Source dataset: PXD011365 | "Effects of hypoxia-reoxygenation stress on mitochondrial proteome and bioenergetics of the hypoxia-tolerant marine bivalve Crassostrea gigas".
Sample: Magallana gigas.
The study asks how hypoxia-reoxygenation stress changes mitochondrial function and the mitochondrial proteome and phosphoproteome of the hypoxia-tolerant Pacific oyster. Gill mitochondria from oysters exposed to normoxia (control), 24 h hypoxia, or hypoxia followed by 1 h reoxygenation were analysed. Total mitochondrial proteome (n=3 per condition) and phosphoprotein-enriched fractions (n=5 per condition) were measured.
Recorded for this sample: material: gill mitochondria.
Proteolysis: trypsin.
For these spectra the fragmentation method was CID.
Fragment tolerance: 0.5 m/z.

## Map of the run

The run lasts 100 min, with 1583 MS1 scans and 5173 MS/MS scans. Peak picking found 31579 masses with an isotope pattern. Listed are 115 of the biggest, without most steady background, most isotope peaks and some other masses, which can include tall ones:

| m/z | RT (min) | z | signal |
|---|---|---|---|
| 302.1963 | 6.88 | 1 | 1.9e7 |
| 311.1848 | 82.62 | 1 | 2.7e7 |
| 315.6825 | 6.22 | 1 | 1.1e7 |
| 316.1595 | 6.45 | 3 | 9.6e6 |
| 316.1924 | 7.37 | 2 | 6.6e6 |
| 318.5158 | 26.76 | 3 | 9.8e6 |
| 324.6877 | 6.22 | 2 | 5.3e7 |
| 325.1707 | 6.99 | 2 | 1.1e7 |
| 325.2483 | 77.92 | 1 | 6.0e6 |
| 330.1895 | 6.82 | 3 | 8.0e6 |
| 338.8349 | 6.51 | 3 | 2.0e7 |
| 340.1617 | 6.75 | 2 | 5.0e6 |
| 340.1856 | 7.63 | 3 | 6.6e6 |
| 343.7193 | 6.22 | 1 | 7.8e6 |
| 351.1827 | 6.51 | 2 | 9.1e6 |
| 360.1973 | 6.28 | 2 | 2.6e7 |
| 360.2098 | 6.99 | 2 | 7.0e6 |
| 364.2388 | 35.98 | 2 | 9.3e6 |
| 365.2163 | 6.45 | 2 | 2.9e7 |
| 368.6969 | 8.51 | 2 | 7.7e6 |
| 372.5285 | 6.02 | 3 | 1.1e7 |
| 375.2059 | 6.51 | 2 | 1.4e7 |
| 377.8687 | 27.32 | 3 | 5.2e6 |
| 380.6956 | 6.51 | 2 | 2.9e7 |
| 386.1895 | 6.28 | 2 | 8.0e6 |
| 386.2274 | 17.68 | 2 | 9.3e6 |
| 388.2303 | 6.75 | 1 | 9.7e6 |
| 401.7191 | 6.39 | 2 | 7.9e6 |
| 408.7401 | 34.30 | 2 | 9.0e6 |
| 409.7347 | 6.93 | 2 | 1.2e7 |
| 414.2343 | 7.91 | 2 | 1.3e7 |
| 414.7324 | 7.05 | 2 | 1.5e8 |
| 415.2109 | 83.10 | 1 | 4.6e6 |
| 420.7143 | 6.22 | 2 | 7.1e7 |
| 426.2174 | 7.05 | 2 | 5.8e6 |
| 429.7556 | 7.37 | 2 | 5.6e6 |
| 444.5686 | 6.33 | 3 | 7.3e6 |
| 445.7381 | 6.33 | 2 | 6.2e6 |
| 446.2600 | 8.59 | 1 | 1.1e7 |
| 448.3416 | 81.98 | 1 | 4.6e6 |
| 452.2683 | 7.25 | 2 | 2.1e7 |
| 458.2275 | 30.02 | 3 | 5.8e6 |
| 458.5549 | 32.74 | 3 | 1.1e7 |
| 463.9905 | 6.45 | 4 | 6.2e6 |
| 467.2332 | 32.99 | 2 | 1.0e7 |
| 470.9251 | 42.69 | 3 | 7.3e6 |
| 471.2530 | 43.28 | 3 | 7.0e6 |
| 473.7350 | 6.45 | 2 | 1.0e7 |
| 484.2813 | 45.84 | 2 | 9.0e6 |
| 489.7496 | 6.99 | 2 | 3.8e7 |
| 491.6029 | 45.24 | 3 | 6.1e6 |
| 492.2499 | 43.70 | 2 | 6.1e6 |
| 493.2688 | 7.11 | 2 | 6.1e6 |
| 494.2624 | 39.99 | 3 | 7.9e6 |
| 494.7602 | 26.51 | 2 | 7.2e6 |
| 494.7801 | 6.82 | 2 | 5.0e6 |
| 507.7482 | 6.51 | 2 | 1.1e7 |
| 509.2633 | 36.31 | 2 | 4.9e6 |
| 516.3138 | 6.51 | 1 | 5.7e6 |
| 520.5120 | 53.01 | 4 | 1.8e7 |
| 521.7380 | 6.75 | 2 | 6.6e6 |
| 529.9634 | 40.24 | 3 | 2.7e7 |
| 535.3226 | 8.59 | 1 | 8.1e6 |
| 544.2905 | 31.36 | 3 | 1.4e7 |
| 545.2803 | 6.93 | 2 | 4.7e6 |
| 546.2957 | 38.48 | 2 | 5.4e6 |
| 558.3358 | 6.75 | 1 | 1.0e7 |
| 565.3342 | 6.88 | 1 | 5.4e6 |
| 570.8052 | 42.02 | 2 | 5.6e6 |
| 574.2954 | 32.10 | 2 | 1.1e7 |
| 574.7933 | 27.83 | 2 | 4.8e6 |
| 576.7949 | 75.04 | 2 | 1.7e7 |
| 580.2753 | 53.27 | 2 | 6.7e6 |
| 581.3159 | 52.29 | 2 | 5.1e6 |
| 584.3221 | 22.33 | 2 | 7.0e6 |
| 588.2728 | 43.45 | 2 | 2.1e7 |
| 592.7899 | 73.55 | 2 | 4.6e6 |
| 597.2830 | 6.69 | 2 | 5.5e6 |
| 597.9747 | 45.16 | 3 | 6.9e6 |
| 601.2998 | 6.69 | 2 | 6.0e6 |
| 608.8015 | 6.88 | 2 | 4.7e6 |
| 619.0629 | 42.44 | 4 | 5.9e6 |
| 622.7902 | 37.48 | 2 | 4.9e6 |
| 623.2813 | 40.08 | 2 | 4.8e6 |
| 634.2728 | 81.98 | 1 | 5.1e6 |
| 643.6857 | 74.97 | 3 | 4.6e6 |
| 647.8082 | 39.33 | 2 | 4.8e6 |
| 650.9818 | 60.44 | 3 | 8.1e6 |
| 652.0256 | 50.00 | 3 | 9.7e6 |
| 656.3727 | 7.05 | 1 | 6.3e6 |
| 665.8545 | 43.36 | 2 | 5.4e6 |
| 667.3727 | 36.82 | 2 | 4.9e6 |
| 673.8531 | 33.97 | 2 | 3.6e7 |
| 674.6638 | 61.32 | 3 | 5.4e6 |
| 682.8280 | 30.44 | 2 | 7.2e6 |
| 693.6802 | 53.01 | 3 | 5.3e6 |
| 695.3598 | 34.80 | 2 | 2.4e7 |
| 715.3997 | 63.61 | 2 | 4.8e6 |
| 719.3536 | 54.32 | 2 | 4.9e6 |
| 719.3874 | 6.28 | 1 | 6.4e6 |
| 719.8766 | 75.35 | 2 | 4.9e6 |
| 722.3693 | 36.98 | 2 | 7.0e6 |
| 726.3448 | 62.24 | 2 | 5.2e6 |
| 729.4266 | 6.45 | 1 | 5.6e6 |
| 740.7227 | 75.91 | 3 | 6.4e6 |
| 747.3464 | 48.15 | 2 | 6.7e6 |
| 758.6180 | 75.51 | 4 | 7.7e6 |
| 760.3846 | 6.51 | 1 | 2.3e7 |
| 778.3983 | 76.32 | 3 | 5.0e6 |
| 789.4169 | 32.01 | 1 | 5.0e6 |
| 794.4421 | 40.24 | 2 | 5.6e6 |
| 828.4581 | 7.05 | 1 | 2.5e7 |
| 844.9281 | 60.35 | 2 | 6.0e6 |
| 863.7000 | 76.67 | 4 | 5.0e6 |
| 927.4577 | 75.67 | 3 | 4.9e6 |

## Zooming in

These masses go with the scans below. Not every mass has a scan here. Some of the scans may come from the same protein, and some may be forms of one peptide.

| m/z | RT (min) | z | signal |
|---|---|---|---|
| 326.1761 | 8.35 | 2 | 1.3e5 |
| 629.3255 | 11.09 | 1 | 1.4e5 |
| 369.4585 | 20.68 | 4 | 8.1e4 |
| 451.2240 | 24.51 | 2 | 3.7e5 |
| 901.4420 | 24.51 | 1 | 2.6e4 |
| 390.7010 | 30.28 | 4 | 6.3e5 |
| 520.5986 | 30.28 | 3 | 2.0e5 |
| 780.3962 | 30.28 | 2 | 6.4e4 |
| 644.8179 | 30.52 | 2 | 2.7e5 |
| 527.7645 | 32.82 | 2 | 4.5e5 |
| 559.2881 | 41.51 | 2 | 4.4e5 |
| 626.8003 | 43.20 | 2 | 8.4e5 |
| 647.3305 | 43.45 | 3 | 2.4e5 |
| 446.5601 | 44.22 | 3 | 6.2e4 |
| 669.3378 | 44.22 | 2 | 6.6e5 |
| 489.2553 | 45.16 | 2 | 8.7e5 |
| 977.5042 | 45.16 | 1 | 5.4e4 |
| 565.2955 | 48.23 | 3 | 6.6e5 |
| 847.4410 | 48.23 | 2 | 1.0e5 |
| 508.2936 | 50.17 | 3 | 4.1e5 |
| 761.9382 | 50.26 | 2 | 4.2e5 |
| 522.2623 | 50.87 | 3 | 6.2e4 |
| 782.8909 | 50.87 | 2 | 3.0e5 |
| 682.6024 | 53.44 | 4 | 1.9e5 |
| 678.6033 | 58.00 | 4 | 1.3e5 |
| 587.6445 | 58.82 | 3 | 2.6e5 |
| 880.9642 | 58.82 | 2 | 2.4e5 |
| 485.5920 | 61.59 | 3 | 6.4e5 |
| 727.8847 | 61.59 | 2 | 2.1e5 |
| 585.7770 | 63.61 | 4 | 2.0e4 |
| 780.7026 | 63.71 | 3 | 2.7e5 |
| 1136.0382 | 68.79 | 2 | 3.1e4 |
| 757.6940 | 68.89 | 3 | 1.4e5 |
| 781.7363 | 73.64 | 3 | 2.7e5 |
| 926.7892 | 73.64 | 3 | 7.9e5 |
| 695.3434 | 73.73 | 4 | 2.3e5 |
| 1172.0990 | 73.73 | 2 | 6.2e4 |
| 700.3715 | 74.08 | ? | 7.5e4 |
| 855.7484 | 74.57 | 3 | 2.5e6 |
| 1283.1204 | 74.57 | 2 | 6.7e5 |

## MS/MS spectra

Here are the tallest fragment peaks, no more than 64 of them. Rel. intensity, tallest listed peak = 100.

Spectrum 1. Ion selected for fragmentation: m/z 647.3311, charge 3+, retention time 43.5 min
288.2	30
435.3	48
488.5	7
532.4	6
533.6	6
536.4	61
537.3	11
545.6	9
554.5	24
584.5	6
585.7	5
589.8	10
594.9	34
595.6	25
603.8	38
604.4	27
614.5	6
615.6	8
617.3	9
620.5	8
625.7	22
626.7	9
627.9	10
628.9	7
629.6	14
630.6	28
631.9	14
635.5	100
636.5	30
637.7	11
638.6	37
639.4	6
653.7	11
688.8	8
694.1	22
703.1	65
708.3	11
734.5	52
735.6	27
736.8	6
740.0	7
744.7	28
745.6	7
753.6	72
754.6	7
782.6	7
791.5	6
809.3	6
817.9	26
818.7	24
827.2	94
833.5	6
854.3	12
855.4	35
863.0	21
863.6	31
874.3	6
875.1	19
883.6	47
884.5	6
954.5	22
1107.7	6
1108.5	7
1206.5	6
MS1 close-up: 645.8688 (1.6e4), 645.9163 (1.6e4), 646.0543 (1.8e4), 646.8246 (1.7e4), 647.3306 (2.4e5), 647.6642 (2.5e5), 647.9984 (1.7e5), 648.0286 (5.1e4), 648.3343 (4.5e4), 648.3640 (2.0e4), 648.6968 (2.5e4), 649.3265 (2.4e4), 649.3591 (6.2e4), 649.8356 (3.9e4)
Match: NTPSKYAETDVVVTM(ox)LR - 0.99
Source protein: Protocadherin Fat 4 (CGI_10011029, K1QB61, Magallana gigas)
Ion assignments: 635.5 y5, 827.2 b15^2+, 753.6 b14^2+, 703.1 b13^2+, 536.4 y4, 734.5 y6, 435.3 y3, 883.6 b16^2+, 603.8 b11^2+, 594.9 b11-18^2+, 288.2 y2, 636.5 y5 M+1, 744.7 b14-18^2+, 735.6 y6 M+1, 817.9 b15-18^2+, 554.5 b10^2+, 625.7 y11^2+, 694.1 b13-18^2+, 863.0 y15^2+, 653.7 b12^2+, 537.3 y4 M+1, 589.8 y10^2+, 833.5 y7, 1206.5 b11, 1107.7 b10

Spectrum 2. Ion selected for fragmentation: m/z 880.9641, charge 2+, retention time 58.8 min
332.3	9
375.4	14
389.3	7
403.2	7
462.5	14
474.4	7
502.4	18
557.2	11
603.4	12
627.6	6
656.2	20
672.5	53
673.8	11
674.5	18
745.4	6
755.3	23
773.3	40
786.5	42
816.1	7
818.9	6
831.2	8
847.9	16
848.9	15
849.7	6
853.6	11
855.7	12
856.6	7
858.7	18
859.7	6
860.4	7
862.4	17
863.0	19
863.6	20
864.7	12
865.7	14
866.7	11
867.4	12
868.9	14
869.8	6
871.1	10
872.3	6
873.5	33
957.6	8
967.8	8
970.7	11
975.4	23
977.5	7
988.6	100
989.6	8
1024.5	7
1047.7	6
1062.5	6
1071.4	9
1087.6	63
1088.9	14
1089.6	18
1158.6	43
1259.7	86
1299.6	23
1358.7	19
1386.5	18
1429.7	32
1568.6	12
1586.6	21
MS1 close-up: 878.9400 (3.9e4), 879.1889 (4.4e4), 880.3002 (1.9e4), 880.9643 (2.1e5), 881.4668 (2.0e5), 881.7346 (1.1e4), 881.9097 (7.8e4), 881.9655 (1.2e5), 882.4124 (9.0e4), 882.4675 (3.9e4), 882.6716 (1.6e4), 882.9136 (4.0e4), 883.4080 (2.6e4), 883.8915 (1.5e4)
Match: M(ox)AIAVTAVDSNPLSSIR - 0.99
Source protein: Protocadherin Fat 4 (CGI_10011029, K1QB61, Magallana gigas)
Ion assignments: 988.6 y9, 1259.7 y12, 1087.6 y10, 672.5 y6, 1158.6 y11, 786.5 y7, 773.3 b8, 873.5 y8, 1429.7 y14, 755.3 b8-18, 975.4 b10, 1299.6 b13, 656.2 b7-18, 1358.7 y13, 1386.5 b14, 1089.6 b11, 502.4 b5, 674.5 b7, 375.4 y3 or a4, 462.5 y4, 603.4 b6, 1071.4 b11-18, 332.3 b3, 957.6 b10-18, 989.6 y9 M+1, 403.2 b4, 860.4 a9, 474.4 a5, 745.4 a8

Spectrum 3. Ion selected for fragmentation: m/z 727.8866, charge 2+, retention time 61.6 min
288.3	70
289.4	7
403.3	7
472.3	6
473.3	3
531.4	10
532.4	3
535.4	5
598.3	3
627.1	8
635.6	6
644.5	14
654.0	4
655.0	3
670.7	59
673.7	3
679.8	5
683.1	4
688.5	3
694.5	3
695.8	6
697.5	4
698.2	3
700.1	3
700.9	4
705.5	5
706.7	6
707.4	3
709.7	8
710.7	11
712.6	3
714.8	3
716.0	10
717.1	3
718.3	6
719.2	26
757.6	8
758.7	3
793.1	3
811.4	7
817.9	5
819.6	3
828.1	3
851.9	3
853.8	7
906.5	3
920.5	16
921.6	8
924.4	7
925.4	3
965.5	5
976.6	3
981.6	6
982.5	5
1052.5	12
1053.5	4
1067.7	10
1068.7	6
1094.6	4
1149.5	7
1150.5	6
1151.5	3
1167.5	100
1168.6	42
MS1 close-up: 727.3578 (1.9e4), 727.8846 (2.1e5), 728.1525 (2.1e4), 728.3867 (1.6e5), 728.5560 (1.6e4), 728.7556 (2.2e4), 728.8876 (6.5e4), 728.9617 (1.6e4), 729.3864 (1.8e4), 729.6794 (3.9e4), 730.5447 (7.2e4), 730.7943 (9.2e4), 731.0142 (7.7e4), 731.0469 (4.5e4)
Match: DSGQFYLIKDLR - 0.99
Source protein: Protocadherin Fat 4 (CGI_10011029, K1QB61, Magallana gigas)
Ion assignments: 1167.5 b10, 288.3 y2, 670.7 y11^2+, 1168.6 b10 M+1, 719.2 parent-18^2+, 920.5 y7, 644.5 y5, 1052.5 b9, 531.4 y4, 1067.7 y8, 757.6 y6, 921.6 y7 M+1, 924.4 b8, 811.4 b7, 1149.5 b10-18, 403.3 y3, 1068.7 y8 M+1, 535.4 b5, 1053.5 b9 M+1, 758.7 y6 M+1, 906.5 b8-18, 925.4 b8 M+1, 698.2 b6, 532.4 y4 M+1

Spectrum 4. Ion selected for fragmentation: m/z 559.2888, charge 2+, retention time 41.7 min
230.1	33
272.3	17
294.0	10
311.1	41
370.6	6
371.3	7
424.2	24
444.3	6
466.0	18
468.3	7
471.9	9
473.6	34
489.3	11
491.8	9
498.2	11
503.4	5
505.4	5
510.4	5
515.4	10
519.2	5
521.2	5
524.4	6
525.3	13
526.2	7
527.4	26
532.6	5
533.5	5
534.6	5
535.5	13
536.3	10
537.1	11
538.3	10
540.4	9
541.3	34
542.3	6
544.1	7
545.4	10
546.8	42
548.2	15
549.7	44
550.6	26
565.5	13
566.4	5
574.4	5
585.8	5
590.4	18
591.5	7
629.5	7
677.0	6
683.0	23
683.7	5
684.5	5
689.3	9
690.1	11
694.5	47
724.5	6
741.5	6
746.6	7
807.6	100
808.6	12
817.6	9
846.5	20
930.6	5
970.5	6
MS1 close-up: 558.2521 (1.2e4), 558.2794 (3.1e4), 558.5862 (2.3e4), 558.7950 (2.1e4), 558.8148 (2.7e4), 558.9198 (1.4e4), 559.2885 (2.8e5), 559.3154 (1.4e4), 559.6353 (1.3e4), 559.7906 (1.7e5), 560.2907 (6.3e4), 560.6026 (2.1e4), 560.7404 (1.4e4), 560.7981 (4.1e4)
Match: YM(ox)IEPPVPR - 0.99
Source protein: Protocadherin Fat 4 (CGI_10011029, K1QB61, Magallana gigas)
Ion assignments: 807.6 y7, 694.5 y6, 311.1 b2, 424.2 b3, 846.5 b7, 272.3 y2, 525.3 a4, 565.5 y5, 808.6 y7 M+1, 468.3 y4, 371.3 y3, 566.4 y5 M+1

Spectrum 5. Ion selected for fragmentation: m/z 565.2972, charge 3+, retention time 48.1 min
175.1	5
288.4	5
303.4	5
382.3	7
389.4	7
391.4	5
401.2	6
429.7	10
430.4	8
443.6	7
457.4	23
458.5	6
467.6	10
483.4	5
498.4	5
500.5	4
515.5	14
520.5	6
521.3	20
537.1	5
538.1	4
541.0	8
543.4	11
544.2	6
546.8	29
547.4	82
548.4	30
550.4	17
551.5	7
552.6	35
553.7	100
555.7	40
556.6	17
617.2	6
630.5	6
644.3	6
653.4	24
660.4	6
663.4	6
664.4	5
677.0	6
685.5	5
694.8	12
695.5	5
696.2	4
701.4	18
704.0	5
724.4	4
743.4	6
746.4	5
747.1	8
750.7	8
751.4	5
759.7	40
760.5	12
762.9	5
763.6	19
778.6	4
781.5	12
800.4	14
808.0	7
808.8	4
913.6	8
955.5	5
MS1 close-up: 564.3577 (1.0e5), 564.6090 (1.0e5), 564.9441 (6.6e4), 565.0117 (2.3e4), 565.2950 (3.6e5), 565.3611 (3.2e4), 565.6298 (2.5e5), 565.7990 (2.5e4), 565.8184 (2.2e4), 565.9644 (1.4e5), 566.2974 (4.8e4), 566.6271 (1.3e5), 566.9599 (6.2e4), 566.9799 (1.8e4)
Match: DLKSDPSGLQTYTLR - 0.99
Source protein: Protocadherin Fat 4 (CGI_10011029, K1QB61, Magallana gigas)
Ion assignments: 552.6 y4, 653.4 y5 or b12^2+, 457.4 b9^2+, 521.3 b10^2+, 763.6 y6-18, 800.4 b8, 694.8 b13-18^2+, 781.5 y6, 467.6 y8-18^2+, 913.6 b9, 389.4 y3, 743.4 b7, 288.4 y2, 704.0 b13^2+, 175.1 y1

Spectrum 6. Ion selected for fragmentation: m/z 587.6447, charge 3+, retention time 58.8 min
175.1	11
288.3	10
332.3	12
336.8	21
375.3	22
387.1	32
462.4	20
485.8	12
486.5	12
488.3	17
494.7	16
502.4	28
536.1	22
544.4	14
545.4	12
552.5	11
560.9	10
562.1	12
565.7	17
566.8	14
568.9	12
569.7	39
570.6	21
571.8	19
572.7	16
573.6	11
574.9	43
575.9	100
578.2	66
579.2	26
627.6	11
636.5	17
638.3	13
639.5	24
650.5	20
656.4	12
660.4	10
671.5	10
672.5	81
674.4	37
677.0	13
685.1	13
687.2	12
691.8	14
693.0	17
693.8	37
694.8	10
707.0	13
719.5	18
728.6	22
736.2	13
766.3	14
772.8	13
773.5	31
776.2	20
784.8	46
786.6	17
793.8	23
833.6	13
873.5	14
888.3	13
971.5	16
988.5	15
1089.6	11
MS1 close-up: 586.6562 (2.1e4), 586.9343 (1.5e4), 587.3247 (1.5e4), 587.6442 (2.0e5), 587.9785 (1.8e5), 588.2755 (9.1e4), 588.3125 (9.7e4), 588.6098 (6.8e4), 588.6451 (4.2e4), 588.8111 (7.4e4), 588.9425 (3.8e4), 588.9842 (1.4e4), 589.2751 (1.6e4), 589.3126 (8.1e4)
Same neutral mass as scan 2, in a different charge state and at about the same time. The peaks in common include that scan's b7, b8, b11, y4, y6, y7, y8 and y9.
Match: M(ox)AIAVTAVDSNPLSSIR - 0.99
Source protein: Protocadherin Fat 4 (CGI_10011029, K1QB61, Magallana gigas)
Ion assignments: 672.5 y6, 784.8 b16-18^2+, 674.4 b7, 693.8 b14^2+, 387.1 b8^2+, 773.5 b8, 502.4 b5, 375.3 y3, 336.8 y6^2+, 650.5 b13^2+, 462.4 y4, 488.3 b10^2+, 786.6 y7, 971.5 y9-17, 988.5 y9, 873.5 y8, 544.4 y10^2+, 332.3 b3, 656.4 b7-18, 1089.6 b11, 175.1 y1, 288.3 y2

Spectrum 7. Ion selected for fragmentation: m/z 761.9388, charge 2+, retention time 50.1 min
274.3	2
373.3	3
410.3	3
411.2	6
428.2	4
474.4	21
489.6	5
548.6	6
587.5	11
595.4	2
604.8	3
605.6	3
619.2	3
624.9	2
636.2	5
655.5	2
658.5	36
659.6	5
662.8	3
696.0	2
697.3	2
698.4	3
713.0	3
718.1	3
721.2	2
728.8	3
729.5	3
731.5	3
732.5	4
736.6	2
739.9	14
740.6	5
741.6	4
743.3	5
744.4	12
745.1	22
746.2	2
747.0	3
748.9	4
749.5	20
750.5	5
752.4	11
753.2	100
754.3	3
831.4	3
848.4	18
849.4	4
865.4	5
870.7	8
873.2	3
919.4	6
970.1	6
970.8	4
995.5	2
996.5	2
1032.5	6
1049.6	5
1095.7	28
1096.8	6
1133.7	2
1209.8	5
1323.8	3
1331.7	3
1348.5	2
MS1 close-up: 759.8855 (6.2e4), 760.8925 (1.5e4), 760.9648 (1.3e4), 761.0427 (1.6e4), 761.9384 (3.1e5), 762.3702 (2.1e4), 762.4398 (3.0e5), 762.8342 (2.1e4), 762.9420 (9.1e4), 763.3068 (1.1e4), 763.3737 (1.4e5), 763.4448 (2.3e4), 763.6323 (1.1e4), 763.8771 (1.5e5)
Match: QANNPQLVAITVVR - 0.99
Source protein: Protocadherin Fat 4 (CGI_10011029, K1QB61, Magallana gigas)
Ion assignments: 753.2 parent-18^2+, 658.5 y6, 1095.7 y10, 474.4 y4, 749.5 b7-17, 848.4 b8-17, 587.5 y5, 870.7 y8, 919.4 b9-17, 548.6 y10^2+, 411.2 b4-17, 1096.8 y10 M+1, 750.5 b7-17 M+1, 865.4 b8, 659.6 y6 M+1, 1209.8 y11, 1049.6 b10, 849.4 b8-17 M+1, 428.2 b4, 1323.8 y12, 373.3 y3, 605.6 y11^2+, 410.3 b4-18, 274.3 y2

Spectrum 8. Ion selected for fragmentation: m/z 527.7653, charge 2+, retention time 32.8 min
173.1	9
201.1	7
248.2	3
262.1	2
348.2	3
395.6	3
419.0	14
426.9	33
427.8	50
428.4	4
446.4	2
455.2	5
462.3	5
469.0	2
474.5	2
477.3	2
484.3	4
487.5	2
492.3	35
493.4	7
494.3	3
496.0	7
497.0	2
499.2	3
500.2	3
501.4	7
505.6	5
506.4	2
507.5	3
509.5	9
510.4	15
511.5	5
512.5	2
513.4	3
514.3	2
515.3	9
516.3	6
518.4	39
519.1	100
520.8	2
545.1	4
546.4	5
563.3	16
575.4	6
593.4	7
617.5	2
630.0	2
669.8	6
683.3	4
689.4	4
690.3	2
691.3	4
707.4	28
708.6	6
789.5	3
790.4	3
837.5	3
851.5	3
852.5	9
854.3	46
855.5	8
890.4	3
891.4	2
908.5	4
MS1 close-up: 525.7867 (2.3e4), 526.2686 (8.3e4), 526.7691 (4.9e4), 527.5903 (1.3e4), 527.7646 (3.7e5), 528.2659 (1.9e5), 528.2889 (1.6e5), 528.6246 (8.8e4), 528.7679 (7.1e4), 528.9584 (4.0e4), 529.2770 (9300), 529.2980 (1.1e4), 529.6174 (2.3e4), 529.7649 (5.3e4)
Match: SLM(ox)NTPFTK - 0.99
Source protein: Protocadherin Fat 4 (CGI_10011029, K1QB61, Magallana gigas)
Ion assignments: 519.1 parent-18^2+, 427.8 y7^2+, 854.3 y7, 492.3 y4, 707.4 y6, 563.3 b5, 419.0 y7-18^2+, 173.1 a2, 855.5 y7 M+1, 593.4 y5, 201.1 b2, 493.4 y4 M+1, 575.4 y5-18, 708.6 y6 M+1, 546.4 b5-17, 462.3 b4, 908.5 b8, 484.3 y8^2+, 689.4 y6-18, 789.5 b7-18, 248.2 y2, 837.5 y7-17, 348.2 b3, 890.4 b8-18

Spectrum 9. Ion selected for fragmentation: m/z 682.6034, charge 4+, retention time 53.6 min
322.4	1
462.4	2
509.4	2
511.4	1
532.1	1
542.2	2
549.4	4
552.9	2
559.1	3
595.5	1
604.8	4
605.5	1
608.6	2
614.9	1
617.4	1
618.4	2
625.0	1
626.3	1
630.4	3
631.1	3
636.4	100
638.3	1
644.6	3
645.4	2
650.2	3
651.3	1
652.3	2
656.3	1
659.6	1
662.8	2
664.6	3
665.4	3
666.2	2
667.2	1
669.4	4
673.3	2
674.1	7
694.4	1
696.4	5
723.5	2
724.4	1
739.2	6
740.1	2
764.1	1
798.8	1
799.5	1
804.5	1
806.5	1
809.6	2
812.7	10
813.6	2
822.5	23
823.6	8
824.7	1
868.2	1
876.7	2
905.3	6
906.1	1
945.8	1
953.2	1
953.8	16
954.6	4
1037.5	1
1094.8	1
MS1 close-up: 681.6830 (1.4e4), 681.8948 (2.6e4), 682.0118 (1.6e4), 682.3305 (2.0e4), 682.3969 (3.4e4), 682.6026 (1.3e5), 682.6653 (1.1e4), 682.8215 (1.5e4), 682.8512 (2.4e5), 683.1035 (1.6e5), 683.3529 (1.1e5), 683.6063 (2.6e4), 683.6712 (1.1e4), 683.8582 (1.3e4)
Match: KPLTAPDVPGQFNM(ox)VVAATDSGRPSR - 0.90
Source protein: Protocadherin Fat 4 (CGI_10011029, K1QB61, Magallana gigas)
Ion assignments: 636.4 y18^3+, 822.5 b8, 953.8 y18^2+, 812.7 y15^2+, 823.6 b8 M+1, 739.2 y14^2+, 723.5 b7, 724.4 b7 M+1

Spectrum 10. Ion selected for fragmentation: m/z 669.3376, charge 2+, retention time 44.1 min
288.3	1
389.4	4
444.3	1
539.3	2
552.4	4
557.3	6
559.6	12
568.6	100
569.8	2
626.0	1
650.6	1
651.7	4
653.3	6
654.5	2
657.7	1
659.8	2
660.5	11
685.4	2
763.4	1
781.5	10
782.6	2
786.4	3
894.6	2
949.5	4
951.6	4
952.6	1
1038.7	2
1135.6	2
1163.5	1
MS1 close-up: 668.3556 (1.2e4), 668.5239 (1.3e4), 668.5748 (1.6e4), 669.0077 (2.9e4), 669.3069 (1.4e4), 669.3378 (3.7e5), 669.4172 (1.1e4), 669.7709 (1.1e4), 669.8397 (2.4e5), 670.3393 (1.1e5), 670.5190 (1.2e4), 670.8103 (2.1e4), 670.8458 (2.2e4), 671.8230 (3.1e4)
Relative to scan 5, this peptide measures about 356.21 Da lighter. The peaks in common include scan 5's y2, y3, y4 and y6. Shifted by that mass: scan 5's b9 to 557.3 (b6 here).
Match: SDPSGLQTYTLR - 0.99
Source protein: Protocadherin Fat 4 (CGI_10011029, K1QB61, Magallana gigas)
Ion assignments: 568.6 y10^2+, 559.6 y10-18^2+, 660.5 parent-18^2+, 781.5 y6, 653.3 y5, 557.3 b6, 389.4 y3, 552.4 y4, 949.5 b9, 951.6 y8, 786.4 b8, 685.4 b7, 894.6 y7, 782.6 y6 M+1, 539.3 b6-18, 952.6 y8 M+1, 288.3 y2

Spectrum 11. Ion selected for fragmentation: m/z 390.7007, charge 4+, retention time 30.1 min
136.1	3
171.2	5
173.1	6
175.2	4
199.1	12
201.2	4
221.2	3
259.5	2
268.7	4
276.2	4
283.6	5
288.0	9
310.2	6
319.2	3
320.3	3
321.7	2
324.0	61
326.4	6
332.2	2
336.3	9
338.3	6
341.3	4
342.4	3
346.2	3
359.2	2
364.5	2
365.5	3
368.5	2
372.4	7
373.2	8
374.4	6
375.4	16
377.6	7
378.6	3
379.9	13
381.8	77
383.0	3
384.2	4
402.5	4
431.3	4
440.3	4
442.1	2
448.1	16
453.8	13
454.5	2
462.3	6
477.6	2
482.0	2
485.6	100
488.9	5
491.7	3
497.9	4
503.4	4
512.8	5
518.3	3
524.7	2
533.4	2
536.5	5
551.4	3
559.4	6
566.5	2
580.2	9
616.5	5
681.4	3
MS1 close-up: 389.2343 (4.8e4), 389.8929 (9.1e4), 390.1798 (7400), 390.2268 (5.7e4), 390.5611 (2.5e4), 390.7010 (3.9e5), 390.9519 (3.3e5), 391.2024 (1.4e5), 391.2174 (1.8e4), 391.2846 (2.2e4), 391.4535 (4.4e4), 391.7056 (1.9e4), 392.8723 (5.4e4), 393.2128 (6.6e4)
Match: SLHLDDNKTPTYR - 0.99
Source protein: Protocadherin Fat 4 (CGI_10011029, K1QB61, Magallana gigas)
Ion assignments: 448.1 y11-18^3+, 288.0 y7-18^3+, 201.2 b2, 175.2 y1, 136.1 immonium Y, 681.4 b6

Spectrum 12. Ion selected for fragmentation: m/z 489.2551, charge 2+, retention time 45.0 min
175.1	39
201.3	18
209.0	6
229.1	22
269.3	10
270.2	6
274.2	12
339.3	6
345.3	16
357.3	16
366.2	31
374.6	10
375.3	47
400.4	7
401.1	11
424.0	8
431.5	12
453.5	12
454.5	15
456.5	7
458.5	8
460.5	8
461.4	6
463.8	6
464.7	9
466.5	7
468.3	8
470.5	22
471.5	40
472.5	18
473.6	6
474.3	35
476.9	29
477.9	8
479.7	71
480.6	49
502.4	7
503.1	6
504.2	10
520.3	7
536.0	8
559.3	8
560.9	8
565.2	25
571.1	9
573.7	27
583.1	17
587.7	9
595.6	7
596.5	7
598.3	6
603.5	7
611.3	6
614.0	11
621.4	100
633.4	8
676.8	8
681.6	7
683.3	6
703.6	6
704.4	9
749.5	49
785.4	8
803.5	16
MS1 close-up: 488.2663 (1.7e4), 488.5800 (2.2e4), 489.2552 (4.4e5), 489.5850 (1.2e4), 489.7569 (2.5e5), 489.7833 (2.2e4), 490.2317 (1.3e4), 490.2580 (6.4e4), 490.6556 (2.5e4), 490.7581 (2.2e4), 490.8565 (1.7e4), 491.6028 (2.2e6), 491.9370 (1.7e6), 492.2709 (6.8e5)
Match: DLQFEAVR - 0.99
Source protein: Protocadherin Fat 4 (CGI_10011029, K1QB61, Magallana gigas)
Ion assignments: 621.4 y5, 749.5 y6, 375.3 y6^2+, 175.1 y1, 474.3 y4, 229.1 b2, 201.3 a2, 803.5 b7, 345.3 y3, 357.3 b3, 274.2 y2, 504.2 b4, 704.4 b6, 785.4 b7-18, 633.4 b5, 339.3 b3-18

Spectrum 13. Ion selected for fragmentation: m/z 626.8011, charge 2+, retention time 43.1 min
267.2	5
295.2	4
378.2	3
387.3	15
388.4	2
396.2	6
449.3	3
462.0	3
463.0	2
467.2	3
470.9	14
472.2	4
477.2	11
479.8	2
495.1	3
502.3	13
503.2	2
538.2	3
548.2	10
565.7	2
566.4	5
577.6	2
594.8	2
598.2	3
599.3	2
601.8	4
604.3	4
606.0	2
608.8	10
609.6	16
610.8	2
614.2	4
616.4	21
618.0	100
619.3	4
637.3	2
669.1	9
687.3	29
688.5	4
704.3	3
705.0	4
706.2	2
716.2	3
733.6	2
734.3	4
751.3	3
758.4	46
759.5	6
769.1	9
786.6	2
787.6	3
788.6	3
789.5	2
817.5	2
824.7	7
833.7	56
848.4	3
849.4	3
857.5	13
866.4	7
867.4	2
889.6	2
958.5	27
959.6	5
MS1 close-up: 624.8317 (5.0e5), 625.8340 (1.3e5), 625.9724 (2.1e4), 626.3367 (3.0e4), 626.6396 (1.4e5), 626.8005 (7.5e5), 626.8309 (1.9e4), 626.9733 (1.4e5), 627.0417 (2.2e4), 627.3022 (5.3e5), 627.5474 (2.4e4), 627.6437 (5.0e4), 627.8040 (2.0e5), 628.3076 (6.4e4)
Match: FFTVAANDPDR - 0.99
Source protein: Protocadherin Fat 4 (CGI_10011029, K1QB61, Magallana gigas)
Ion assignments: 618.0 parent-18^2+, 758.4 y7, 687.3 y6, 958.5 y9, 616.4 y5, 387.3 y3, 470.9 y9-18^2+, 502.3 y4, 857.5 y8, 477.2 b4-18, 866.4 b8, 396.2 b3, 759.5 y7 M+1, 566.4 b5, 267.2 a2, 959.6 y9 M+1, 619.3 b6-18, 688.5 y6 M+1, 295.2 b2, 734.3 b7-17, 378.2 b3-18, 849.4 b8-17, 598.2 y5-18, 467.2 a4, 848.4 b8-18, 503.2 y4 M+1, 867.4 b8 M+1, 388.4 y3 M+1

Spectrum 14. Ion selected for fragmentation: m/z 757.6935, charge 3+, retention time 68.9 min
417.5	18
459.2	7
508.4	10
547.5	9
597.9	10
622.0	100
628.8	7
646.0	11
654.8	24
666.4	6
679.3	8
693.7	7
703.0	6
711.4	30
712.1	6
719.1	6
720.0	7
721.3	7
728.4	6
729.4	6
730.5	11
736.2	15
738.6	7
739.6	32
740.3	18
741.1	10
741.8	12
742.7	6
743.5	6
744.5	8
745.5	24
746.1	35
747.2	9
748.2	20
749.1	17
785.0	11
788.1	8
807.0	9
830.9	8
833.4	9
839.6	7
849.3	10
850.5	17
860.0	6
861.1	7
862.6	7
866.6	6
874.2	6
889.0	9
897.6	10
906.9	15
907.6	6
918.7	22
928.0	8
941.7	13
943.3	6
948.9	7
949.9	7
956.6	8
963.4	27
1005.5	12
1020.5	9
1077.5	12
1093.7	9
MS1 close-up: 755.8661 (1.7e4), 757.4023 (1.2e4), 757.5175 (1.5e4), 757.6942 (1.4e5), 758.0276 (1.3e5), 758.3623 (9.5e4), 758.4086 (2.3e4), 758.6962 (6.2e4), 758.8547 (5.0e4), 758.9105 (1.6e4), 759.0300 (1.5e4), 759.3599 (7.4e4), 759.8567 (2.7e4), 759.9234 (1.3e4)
Match: NEQSPFFINTPYSESLGQGR - 0.90
Source protein: Protocadherin Fat 4 (CGI_10011029, K1QB61, Magallana gigas)
Ion assignments: 746.1 y7, 711.4 y13^2+, 963.4 b8, 654.8 y12^2+, 417.5 y8^2+ or y4, 850.5 b7, 906.9 y16^2+, 1077.5 b9, 785.0 y14^2+, 597.9 y11^2+, 1020.5 b18^2+, 547.5 y10^2+, 747.2 y7 M+1, 833.4 y8, 928.0 b16^2+, 956.6 b17^2+, 720.0 b12^2+, 459.2 b4, 729.4 y7-17, 728.4 y7-18

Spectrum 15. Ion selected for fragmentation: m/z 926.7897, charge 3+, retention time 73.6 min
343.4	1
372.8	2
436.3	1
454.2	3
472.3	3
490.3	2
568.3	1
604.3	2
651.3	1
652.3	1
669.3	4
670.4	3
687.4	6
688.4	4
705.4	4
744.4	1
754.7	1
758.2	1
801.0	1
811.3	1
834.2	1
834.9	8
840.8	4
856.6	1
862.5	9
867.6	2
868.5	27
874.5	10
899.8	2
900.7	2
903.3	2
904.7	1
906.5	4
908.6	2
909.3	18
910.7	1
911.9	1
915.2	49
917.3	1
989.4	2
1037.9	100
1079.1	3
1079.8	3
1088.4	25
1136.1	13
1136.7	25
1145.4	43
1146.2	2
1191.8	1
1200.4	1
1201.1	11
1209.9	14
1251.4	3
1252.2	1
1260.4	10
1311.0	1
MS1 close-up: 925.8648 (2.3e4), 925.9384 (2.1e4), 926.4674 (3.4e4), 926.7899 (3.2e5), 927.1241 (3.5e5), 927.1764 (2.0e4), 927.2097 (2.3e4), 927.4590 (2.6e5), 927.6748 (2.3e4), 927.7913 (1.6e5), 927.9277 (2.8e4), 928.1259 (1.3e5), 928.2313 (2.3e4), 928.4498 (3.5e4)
Match: SATTENTPDGAIIFSTEAIDQDLRGR - 0.99
Source protein: Protocadherin Fat 4 (CGI_10011029, K1QB61, Magallana gigas)
Ion assignments: 1037.9 y19^2+, 1145.4 y21^2+, 868.5 b17^2+, 1088.4 y20^2+, 1209.9 y22^2+, 1136.1 y21-18^2+, 1201.1 y22-17^2+ or y22-18^2+, 1260.4 y23^2+, 874.5 y24^3+, 834.9 y23-18^3+ or y23-17^3+, 687.4 b7-18, 705.4 b7, 840.8 y23^3+, 472.3 b5-18, 1079.1 y20-18^2+, 903.3 y16^2+, 372.8 y6^2+, 490.3 b5

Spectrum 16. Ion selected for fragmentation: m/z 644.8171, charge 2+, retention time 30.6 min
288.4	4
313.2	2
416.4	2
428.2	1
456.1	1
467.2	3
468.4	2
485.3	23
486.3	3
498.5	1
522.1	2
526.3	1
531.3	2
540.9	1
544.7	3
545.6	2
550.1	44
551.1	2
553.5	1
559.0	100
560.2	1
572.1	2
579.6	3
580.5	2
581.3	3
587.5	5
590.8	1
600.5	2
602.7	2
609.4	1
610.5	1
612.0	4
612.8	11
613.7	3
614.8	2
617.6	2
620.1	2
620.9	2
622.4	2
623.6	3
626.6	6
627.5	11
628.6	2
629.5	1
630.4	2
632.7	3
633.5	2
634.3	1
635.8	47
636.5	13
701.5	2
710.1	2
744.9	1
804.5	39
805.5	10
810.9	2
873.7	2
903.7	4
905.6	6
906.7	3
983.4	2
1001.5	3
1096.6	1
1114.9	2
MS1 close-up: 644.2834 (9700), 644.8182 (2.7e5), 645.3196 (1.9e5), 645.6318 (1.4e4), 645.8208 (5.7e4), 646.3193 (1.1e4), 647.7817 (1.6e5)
Match: GDPNTPQYQLR - 0.99
Source protein: Protocadherin Fat 4 (CGI_10011029, K1QB61, Magallana gigas)
Ion assignments: 559.0 y9^2+, 635.8 parent-18^2+, 550.1 y9-18^2+, 804.5 y6, 485.3 b5, 805.5 y6 M+1, 905.6 y7, 288.4 y2, 467.2 b5-18, 579.6 y4, 486.3 b5 M+1, 1001.5 b9, 906.7 y7 M+1, 416.4 y3

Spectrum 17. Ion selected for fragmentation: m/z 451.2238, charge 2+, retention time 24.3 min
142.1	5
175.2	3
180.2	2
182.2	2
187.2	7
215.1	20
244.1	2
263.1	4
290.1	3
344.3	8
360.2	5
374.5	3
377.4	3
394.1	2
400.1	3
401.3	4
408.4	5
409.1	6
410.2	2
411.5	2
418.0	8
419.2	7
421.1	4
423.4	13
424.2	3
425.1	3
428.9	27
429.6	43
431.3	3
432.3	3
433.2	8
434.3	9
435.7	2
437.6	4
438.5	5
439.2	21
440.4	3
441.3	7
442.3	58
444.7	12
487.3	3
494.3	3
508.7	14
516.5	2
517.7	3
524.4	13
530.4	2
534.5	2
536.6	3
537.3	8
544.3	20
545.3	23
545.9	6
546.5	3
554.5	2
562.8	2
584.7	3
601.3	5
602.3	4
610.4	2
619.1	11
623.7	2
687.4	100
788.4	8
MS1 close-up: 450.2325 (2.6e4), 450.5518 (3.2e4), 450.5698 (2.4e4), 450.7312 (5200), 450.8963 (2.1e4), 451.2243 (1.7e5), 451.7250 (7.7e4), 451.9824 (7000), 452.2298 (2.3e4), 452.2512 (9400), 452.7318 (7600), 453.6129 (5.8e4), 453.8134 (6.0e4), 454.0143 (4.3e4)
Match: ITYAYDR - 0.95
Source protein: Protocadherin Fat 4 (CGI_10011029, K1QB61, Magallana gigas)
Ion assignments: 687.4 y5, 442.3 parent-18^2+, 215.1 b2, 524.4 y4, 788.4 y6, 187.2 a2, 360.2 b3-18, 175.2 y1, 431.3 b4-18, 290.1 y2

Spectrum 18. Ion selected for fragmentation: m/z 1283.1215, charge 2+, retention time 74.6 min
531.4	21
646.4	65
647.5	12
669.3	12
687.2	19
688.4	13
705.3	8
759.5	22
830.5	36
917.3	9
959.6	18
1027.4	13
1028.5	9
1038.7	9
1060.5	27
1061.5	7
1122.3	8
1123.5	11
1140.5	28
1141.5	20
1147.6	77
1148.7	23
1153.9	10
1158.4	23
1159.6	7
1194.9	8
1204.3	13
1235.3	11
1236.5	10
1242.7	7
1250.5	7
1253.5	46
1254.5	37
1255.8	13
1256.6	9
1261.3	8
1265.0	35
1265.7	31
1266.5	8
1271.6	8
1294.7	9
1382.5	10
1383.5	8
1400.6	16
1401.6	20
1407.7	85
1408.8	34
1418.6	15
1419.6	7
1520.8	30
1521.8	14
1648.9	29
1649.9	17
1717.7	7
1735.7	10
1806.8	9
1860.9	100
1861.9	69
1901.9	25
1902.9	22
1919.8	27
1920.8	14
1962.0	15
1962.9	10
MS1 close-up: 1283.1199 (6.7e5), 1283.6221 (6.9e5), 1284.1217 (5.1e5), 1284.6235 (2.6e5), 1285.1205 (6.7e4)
Compared with scan 15, this peptide measures about 213.12 Da lighter. Shared peaks include scan 15's b7. Moved by the same mass, divided by the ion's charge: scan 15's y21^2+ to 1038.7 (y19^2+ here), y23^2+ to 1153.9 (y21^2+ here).
Match: SATTENTPDGAIIFSTEAIDQDLR - 0.99
Source protein: Protocadherin Fat 4 (CGI_10011029, K1QB61, Magallana gigas)
Ion assignments: 1860.9 y17, 1407.7 y12, 1147.6 y10, 1861.9 y17 M+1, 646.4 y5, 1253.5 b13-18, 1254.5 b13-18 M+1, 830.5 y7, 1408.8 y12 M+1, 1520.8 y13, 1648.9 y15, 1140.5 b12-18, 1919.8 b19, 1060.5 y9, 1901.9 b19-18, 1148.7 y10 M+1, 1158.4 b12, 759.5 y6, 531.4 y4, 1401.6 b14-17, 687.2 b7-18, 959.6 y8, 1649.9 y15 M+1, 1400.6 b14-18, 1962.0 y18, 1418.6 b14, 1920.8 b19 M+1, 1521.8 y13 M+1, 1204.3 y22^2+, 1027.4 b11-18, 647.5 y5 M+1, 1153.9 y21^2+, 1735.7 b17, 1962.9 y18 M+1, 917.3 b9, 1038.7 y19^2+, 1806.8 b18, 1294.7 y11, 1271.6 b13, 705.3 b7, 1717.7 b17-18, 1061.5 y9 M+1, 1419.6 b14 M+1

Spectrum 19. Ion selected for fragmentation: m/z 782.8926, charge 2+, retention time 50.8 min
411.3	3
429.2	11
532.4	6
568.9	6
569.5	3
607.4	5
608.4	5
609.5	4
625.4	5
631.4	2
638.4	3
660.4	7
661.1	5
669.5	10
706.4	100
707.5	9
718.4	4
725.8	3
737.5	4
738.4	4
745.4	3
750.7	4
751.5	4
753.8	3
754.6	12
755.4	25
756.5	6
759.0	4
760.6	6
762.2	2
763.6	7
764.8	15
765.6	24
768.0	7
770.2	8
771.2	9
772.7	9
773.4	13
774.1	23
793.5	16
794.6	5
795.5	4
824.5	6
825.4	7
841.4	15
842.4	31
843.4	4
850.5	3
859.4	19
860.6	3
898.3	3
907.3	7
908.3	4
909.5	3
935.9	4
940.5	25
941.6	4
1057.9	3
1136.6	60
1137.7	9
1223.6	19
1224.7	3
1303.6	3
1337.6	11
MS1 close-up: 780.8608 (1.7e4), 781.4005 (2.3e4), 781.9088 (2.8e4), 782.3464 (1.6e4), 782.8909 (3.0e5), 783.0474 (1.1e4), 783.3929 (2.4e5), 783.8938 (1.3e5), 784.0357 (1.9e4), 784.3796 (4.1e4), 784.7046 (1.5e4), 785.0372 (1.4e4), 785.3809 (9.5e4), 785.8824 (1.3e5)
Match: NLNSPVFSPPSYSR - 0.99
Source protein: Protocadherin Fat 4 (CGI_10011029, K1QB61, Magallana gigas)
Ion assignments: 706.4 y6, 1136.6 y10, 842.4 b8-17, 755.4 b7-17, 940.5 y8, 774.1 parent-18^2+, 859.4 b8, 1223.6 y11, 793.5 y7, 841.4 b8-18, 1337.6 y12, 429.2 b4, 669.5 y12^2+, 707.5 y6 M+1, 1137.7 y10 M+1, 568.9 y10^2+, 756.5 b7-17 M+1, 794.6 y7 M+1, 625.4 b6, 608.4 b6-17, 607.4 b6-18, 843.4 b8-17 M+1, 941.6 y8 M+1, 1303.6 b12, 411.3 b4-18, 1224.7 y11 M+1, 860.6 b8 M+1

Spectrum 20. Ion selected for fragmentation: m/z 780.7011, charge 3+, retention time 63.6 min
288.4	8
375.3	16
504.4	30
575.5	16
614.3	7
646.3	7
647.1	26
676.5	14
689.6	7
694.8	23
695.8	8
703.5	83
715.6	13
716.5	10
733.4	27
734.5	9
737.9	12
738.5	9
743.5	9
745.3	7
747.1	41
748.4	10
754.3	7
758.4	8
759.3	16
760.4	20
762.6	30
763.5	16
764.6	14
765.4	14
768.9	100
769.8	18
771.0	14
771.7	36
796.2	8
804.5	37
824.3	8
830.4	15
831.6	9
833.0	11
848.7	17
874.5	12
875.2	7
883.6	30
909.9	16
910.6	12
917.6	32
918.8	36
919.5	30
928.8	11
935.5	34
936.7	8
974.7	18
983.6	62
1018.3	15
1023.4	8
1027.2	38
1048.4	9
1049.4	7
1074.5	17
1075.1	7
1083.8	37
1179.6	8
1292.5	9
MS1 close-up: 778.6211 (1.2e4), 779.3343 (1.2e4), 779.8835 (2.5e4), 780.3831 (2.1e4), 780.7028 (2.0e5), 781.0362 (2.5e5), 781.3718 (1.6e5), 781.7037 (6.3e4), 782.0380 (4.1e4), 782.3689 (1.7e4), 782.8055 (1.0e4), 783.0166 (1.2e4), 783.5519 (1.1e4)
Match: DNDGDTLRYELLSDGTAESIR - 0.99
Source protein: Protocadherin Fat 4 (CGI_10011029, K1QB61, Magallana gigas)
Ion assignments: 703.5 b12^2+, 983.6 b18^2+, 747.1 b13^2+, 1027.2 b19^2+, 804.5 b14^2+, 1083.8 b20^2+, 918.8 b17^2+, 935.5 y9, 917.6 y9-18, 883.6 b16^2+, 504.4 y4, 733.4 y7, 647.1 b11^2+, 974.7 b18-18^2+, 848.7 y8, 375.3 y3, 575.5 y5, 676.5 y6, 715.6 y7-18, 874.5 b16-18^2+, 737.9 b13-18^2+, 833.0 b15^2+, 734.5 y7 M+1, 936.7 y9 M+1, 1179.6 b10, 646.3 y12^2+

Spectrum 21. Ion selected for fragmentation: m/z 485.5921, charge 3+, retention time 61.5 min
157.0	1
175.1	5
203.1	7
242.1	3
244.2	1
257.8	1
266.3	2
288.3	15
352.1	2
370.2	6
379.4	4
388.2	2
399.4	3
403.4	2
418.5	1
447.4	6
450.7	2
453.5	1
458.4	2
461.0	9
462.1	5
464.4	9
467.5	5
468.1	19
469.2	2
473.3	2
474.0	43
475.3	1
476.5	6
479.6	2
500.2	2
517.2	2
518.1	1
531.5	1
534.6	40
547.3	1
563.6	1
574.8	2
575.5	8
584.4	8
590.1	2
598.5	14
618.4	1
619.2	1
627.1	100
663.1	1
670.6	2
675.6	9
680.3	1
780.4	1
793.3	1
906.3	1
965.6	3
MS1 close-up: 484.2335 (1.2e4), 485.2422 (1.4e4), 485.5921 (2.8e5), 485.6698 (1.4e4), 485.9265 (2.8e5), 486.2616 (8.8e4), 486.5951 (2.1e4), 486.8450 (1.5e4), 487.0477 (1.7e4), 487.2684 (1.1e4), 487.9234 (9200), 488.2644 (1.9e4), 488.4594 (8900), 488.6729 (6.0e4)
Same neutral mass as scan 3, at another charge and at about the same time. Recurring here: that scan's y2, y3 and y11^2+.
Match: DSGQFYLIKDLR - 0.99
Source protein: Protocadherin Fat 4 (CGI_10011029, K1QB61, Magallana gigas)
Ion assignments: 627.1 y10^2+, 534.6 y8^2+, 288.3 y2, 598.5 y9^2+, 461.0 y7^2+, 584.4 b10^2+, 575.5 b10-18^2+, 203.1 b2, 447.4 y11^3+, 379.4 y6^2+, 242.1 b3-18, 399.4 y9^3+, 670.6 y11^2+, 266.3 y4^2+, 517.2 b5-18, 403.4 y3

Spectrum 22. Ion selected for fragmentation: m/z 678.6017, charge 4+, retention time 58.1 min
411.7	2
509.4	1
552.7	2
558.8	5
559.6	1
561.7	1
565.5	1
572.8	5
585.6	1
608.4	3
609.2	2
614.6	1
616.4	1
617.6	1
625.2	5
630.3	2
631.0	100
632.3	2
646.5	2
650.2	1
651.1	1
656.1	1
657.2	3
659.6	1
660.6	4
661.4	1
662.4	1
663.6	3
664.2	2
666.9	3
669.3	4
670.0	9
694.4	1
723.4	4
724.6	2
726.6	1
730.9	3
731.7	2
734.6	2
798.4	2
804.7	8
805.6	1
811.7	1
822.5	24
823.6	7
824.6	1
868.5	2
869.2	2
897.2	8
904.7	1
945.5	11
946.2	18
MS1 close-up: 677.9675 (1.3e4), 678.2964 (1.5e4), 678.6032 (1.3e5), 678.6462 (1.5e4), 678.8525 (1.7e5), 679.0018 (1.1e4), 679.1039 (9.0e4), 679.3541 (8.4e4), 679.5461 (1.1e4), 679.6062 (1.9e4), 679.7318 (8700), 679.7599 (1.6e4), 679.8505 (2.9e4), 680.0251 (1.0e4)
Against scan 9, the neutral mass is about 16.01 Da lighter. The peaks in common include scan 9's b7 and b8. Shifted by that mass, divided by the ion's charge: that scan's y14^2+ to 730.9, y15^2+ to 804.7, y18^2+ to 945.5, y18^3+ to 631.0.
Match: KPLTAPDVPGQFNMVVAATDSGRPSR - 0.99
Source protein: Protocadherin Fat 4 (CGI_10011029, K1QB61, Magallana gigas)
Ion assignments: 631.0 y18^3+, 822.5 b8, 945.5 y18^2+, 804.7 y15^2+, 897.2 y17^2+, 823.6 b8 M+1, 723.4 b7, 608.4 b6, 730.9 y14^2+

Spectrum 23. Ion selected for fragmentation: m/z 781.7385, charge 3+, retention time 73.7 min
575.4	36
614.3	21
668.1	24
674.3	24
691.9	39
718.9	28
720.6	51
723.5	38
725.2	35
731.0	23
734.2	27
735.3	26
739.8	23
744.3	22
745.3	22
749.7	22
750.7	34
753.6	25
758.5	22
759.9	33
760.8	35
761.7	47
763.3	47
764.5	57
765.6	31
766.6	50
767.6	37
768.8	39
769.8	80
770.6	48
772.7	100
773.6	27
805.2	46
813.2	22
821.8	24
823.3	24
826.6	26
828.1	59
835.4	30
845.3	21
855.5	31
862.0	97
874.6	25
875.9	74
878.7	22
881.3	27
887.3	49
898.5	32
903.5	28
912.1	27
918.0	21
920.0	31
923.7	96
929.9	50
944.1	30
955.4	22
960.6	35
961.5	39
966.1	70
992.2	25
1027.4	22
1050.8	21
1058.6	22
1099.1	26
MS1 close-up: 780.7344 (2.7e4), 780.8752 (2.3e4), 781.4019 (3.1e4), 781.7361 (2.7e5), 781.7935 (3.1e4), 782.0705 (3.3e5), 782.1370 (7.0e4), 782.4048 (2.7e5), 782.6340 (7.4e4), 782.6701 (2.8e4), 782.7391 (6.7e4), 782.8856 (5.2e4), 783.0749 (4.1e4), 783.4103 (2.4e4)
Match: NLNAPQFIENQISVTVDQNAK - 0.90
Source protein: Protocadherin Fat 4 (CGI_10011029, K1QB61, Magallana gigas)
Ion assignments: 966.1 y17^2+, 691.9 b12^2+, 961.5 y9, 723.5 y13^2+, 575.4 y5, 898.5 b8, 835.4 b15^2+, 1099.1 b20^2+, 874.6 y8, 674.3 y6, 1058.6 y19^2+, 1027.4 b9

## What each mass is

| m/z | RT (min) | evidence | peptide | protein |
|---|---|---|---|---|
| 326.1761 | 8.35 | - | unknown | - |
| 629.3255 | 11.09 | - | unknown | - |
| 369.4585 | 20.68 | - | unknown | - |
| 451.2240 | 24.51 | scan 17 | ITYAYDR | Protocadherin Fat 4 (K1QB61) |
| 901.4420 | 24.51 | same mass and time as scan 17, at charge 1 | ITYAYDR | Protocadherin Fat 4 (K1QB61) |
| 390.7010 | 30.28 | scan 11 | SLHLDDNKTPTYR | Protocadherin Fat 4 (K1QB61) |
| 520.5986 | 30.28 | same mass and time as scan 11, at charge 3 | SLHLDDNKTPTYR | Protocadherin Fat 4 (K1QB61) |
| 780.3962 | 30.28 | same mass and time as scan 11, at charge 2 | SLHLDDNKTPTYR | Protocadherin Fat 4 (K1QB61) |
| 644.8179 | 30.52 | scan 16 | GDPNTPQYQLR | Protocadherin Fat 4 (K1QB61) |
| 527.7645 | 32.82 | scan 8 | SLM(ox)NTPFTK | Protocadherin Fat 4 (K1QB61) |
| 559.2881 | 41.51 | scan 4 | YM(ox)IEPPVPR | Protocadherin Fat 4 (K1QB61) |
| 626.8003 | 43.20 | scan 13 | FFTVAANDPDR | Protocadherin Fat 4 (K1QB61) |
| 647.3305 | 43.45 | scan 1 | NTPSKYAETDVVVTM(ox)LR | Protocadherin Fat 4 (K1QB61) |
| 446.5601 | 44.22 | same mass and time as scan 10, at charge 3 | SDPSGLQTYTLR | Protocadherin Fat 4 (K1QB61) |
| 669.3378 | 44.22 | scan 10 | SDPSGLQTYTLR | Protocadherin Fat 4 (K1QB61) |
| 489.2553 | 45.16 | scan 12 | DLQFEAVR | Protocadherin Fat 4 (K1QB61) |
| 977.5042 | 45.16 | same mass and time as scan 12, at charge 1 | DLQFEAVR | Protocadherin Fat 4 (K1QB61) |
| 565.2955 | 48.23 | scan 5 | DLKSDPSGLQTYTLR | Protocadherin Fat 4 (K1QB61) |
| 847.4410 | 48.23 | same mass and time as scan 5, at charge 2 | DLKSDPSGLQTYTLR | Protocadherin Fat 4 (K1QB61) |
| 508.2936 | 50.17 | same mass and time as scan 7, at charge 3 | QANNPQLVAITVVR | Protocadherin Fat 4 (K1QB61) |
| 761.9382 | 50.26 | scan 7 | QANNPQLVAITVVR | Protocadherin Fat 4 (K1QB61) |
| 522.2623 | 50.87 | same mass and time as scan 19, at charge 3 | NLNSPVFSPPSYSR | Protocadherin Fat 4 (K1QB61) |
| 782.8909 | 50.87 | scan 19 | NLNSPVFSPPSYSR | Protocadherin Fat 4 (K1QB61) |
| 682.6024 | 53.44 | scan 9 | KPLTAPDVPGQFNM(ox)VVAATDSGRPSR | Protocadherin Fat 4 (K1QB61) |
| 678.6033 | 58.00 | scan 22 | KPLTAPDVPGQFNMVVAATDSGRPSR | Protocadherin Fat 4 (K1QB61) |
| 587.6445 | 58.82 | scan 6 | M(ox)AIAVTAVDSNPLSSIR | Protocadherin Fat 4 (K1QB61) |
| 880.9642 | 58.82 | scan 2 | M(ox)AIAVTAVDSNPLSSIR | Protocadherin Fat 4 (K1QB61) |
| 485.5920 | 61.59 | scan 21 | DSGQFYLIKDLR | Protocadherin Fat 4 (K1QB61) |
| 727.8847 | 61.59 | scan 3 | DSGQFYLIKDLR | Protocadherin Fat 4 (K1QB61) |
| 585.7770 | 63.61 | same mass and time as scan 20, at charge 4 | DNDGDTLRYELLSDGTAESIR | Protocadherin Fat 4 (K1QB61) |
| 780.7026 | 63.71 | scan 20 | DNDGDTLRYELLSDGTAESIR | Protocadherin Fat 4 (K1QB61) |
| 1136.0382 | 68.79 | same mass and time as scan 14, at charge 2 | NEQSPFFINTPYSESLGQGR | Protocadherin Fat 4 (K1QB61) |
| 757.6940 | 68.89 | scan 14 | NEQSPFFINTPYSESLGQGR | Protocadherin Fat 4 (K1QB61) |
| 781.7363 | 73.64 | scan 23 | NLNAPQFIENQISVTVDQNAK | Protocadherin Fat 4 (K1QB61) |
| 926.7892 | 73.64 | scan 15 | SATTENTPDGAIIFSTEAIDQDLRGR | Protocadherin Fat 4 (K1QB61) |
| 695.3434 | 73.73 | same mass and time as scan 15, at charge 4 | SATTENTPDGAIIFSTEAIDQDLRGR | Protocadherin Fat 4 (K1QB61) |
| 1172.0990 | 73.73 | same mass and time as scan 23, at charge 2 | NLNAPQFIENQISVTVDQNAK | Protocadherin Fat 4 (K1QB61) |
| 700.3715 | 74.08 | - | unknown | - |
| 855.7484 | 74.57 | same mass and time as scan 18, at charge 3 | SATTENTPDGAIIFSTEAIDQDLR | Protocadherin Fat 4 (K1QB61) |
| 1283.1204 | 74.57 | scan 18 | SATTENTPDGAIIFSTEAIDQDLR | Protocadherin Fat 4 (K1QB61) |

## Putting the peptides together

- Scans 1, 2, 3, 4, 5, 6, 7, 8, 9, 10, 11, 12, 13, 14, 15, 16, 17, 18, 19, 20, 21, 22 and 23: 20 peptides of Protocadherin Fat 4 (CGI_10011029, K1QB61, Magallana gigas). These scans cover residues 2022-2035, 2459-2484, 2526-2539, 2628-2647, 2823-2833, 2933-2953, 3154-3160, 3275-3282, 3388-3396, 3448-3473, 3525-3545, 3697-3711, 4004-4015, 4633-4658, 4752-4768, 5654-5666 and 5768-5778 of its 6554 residues.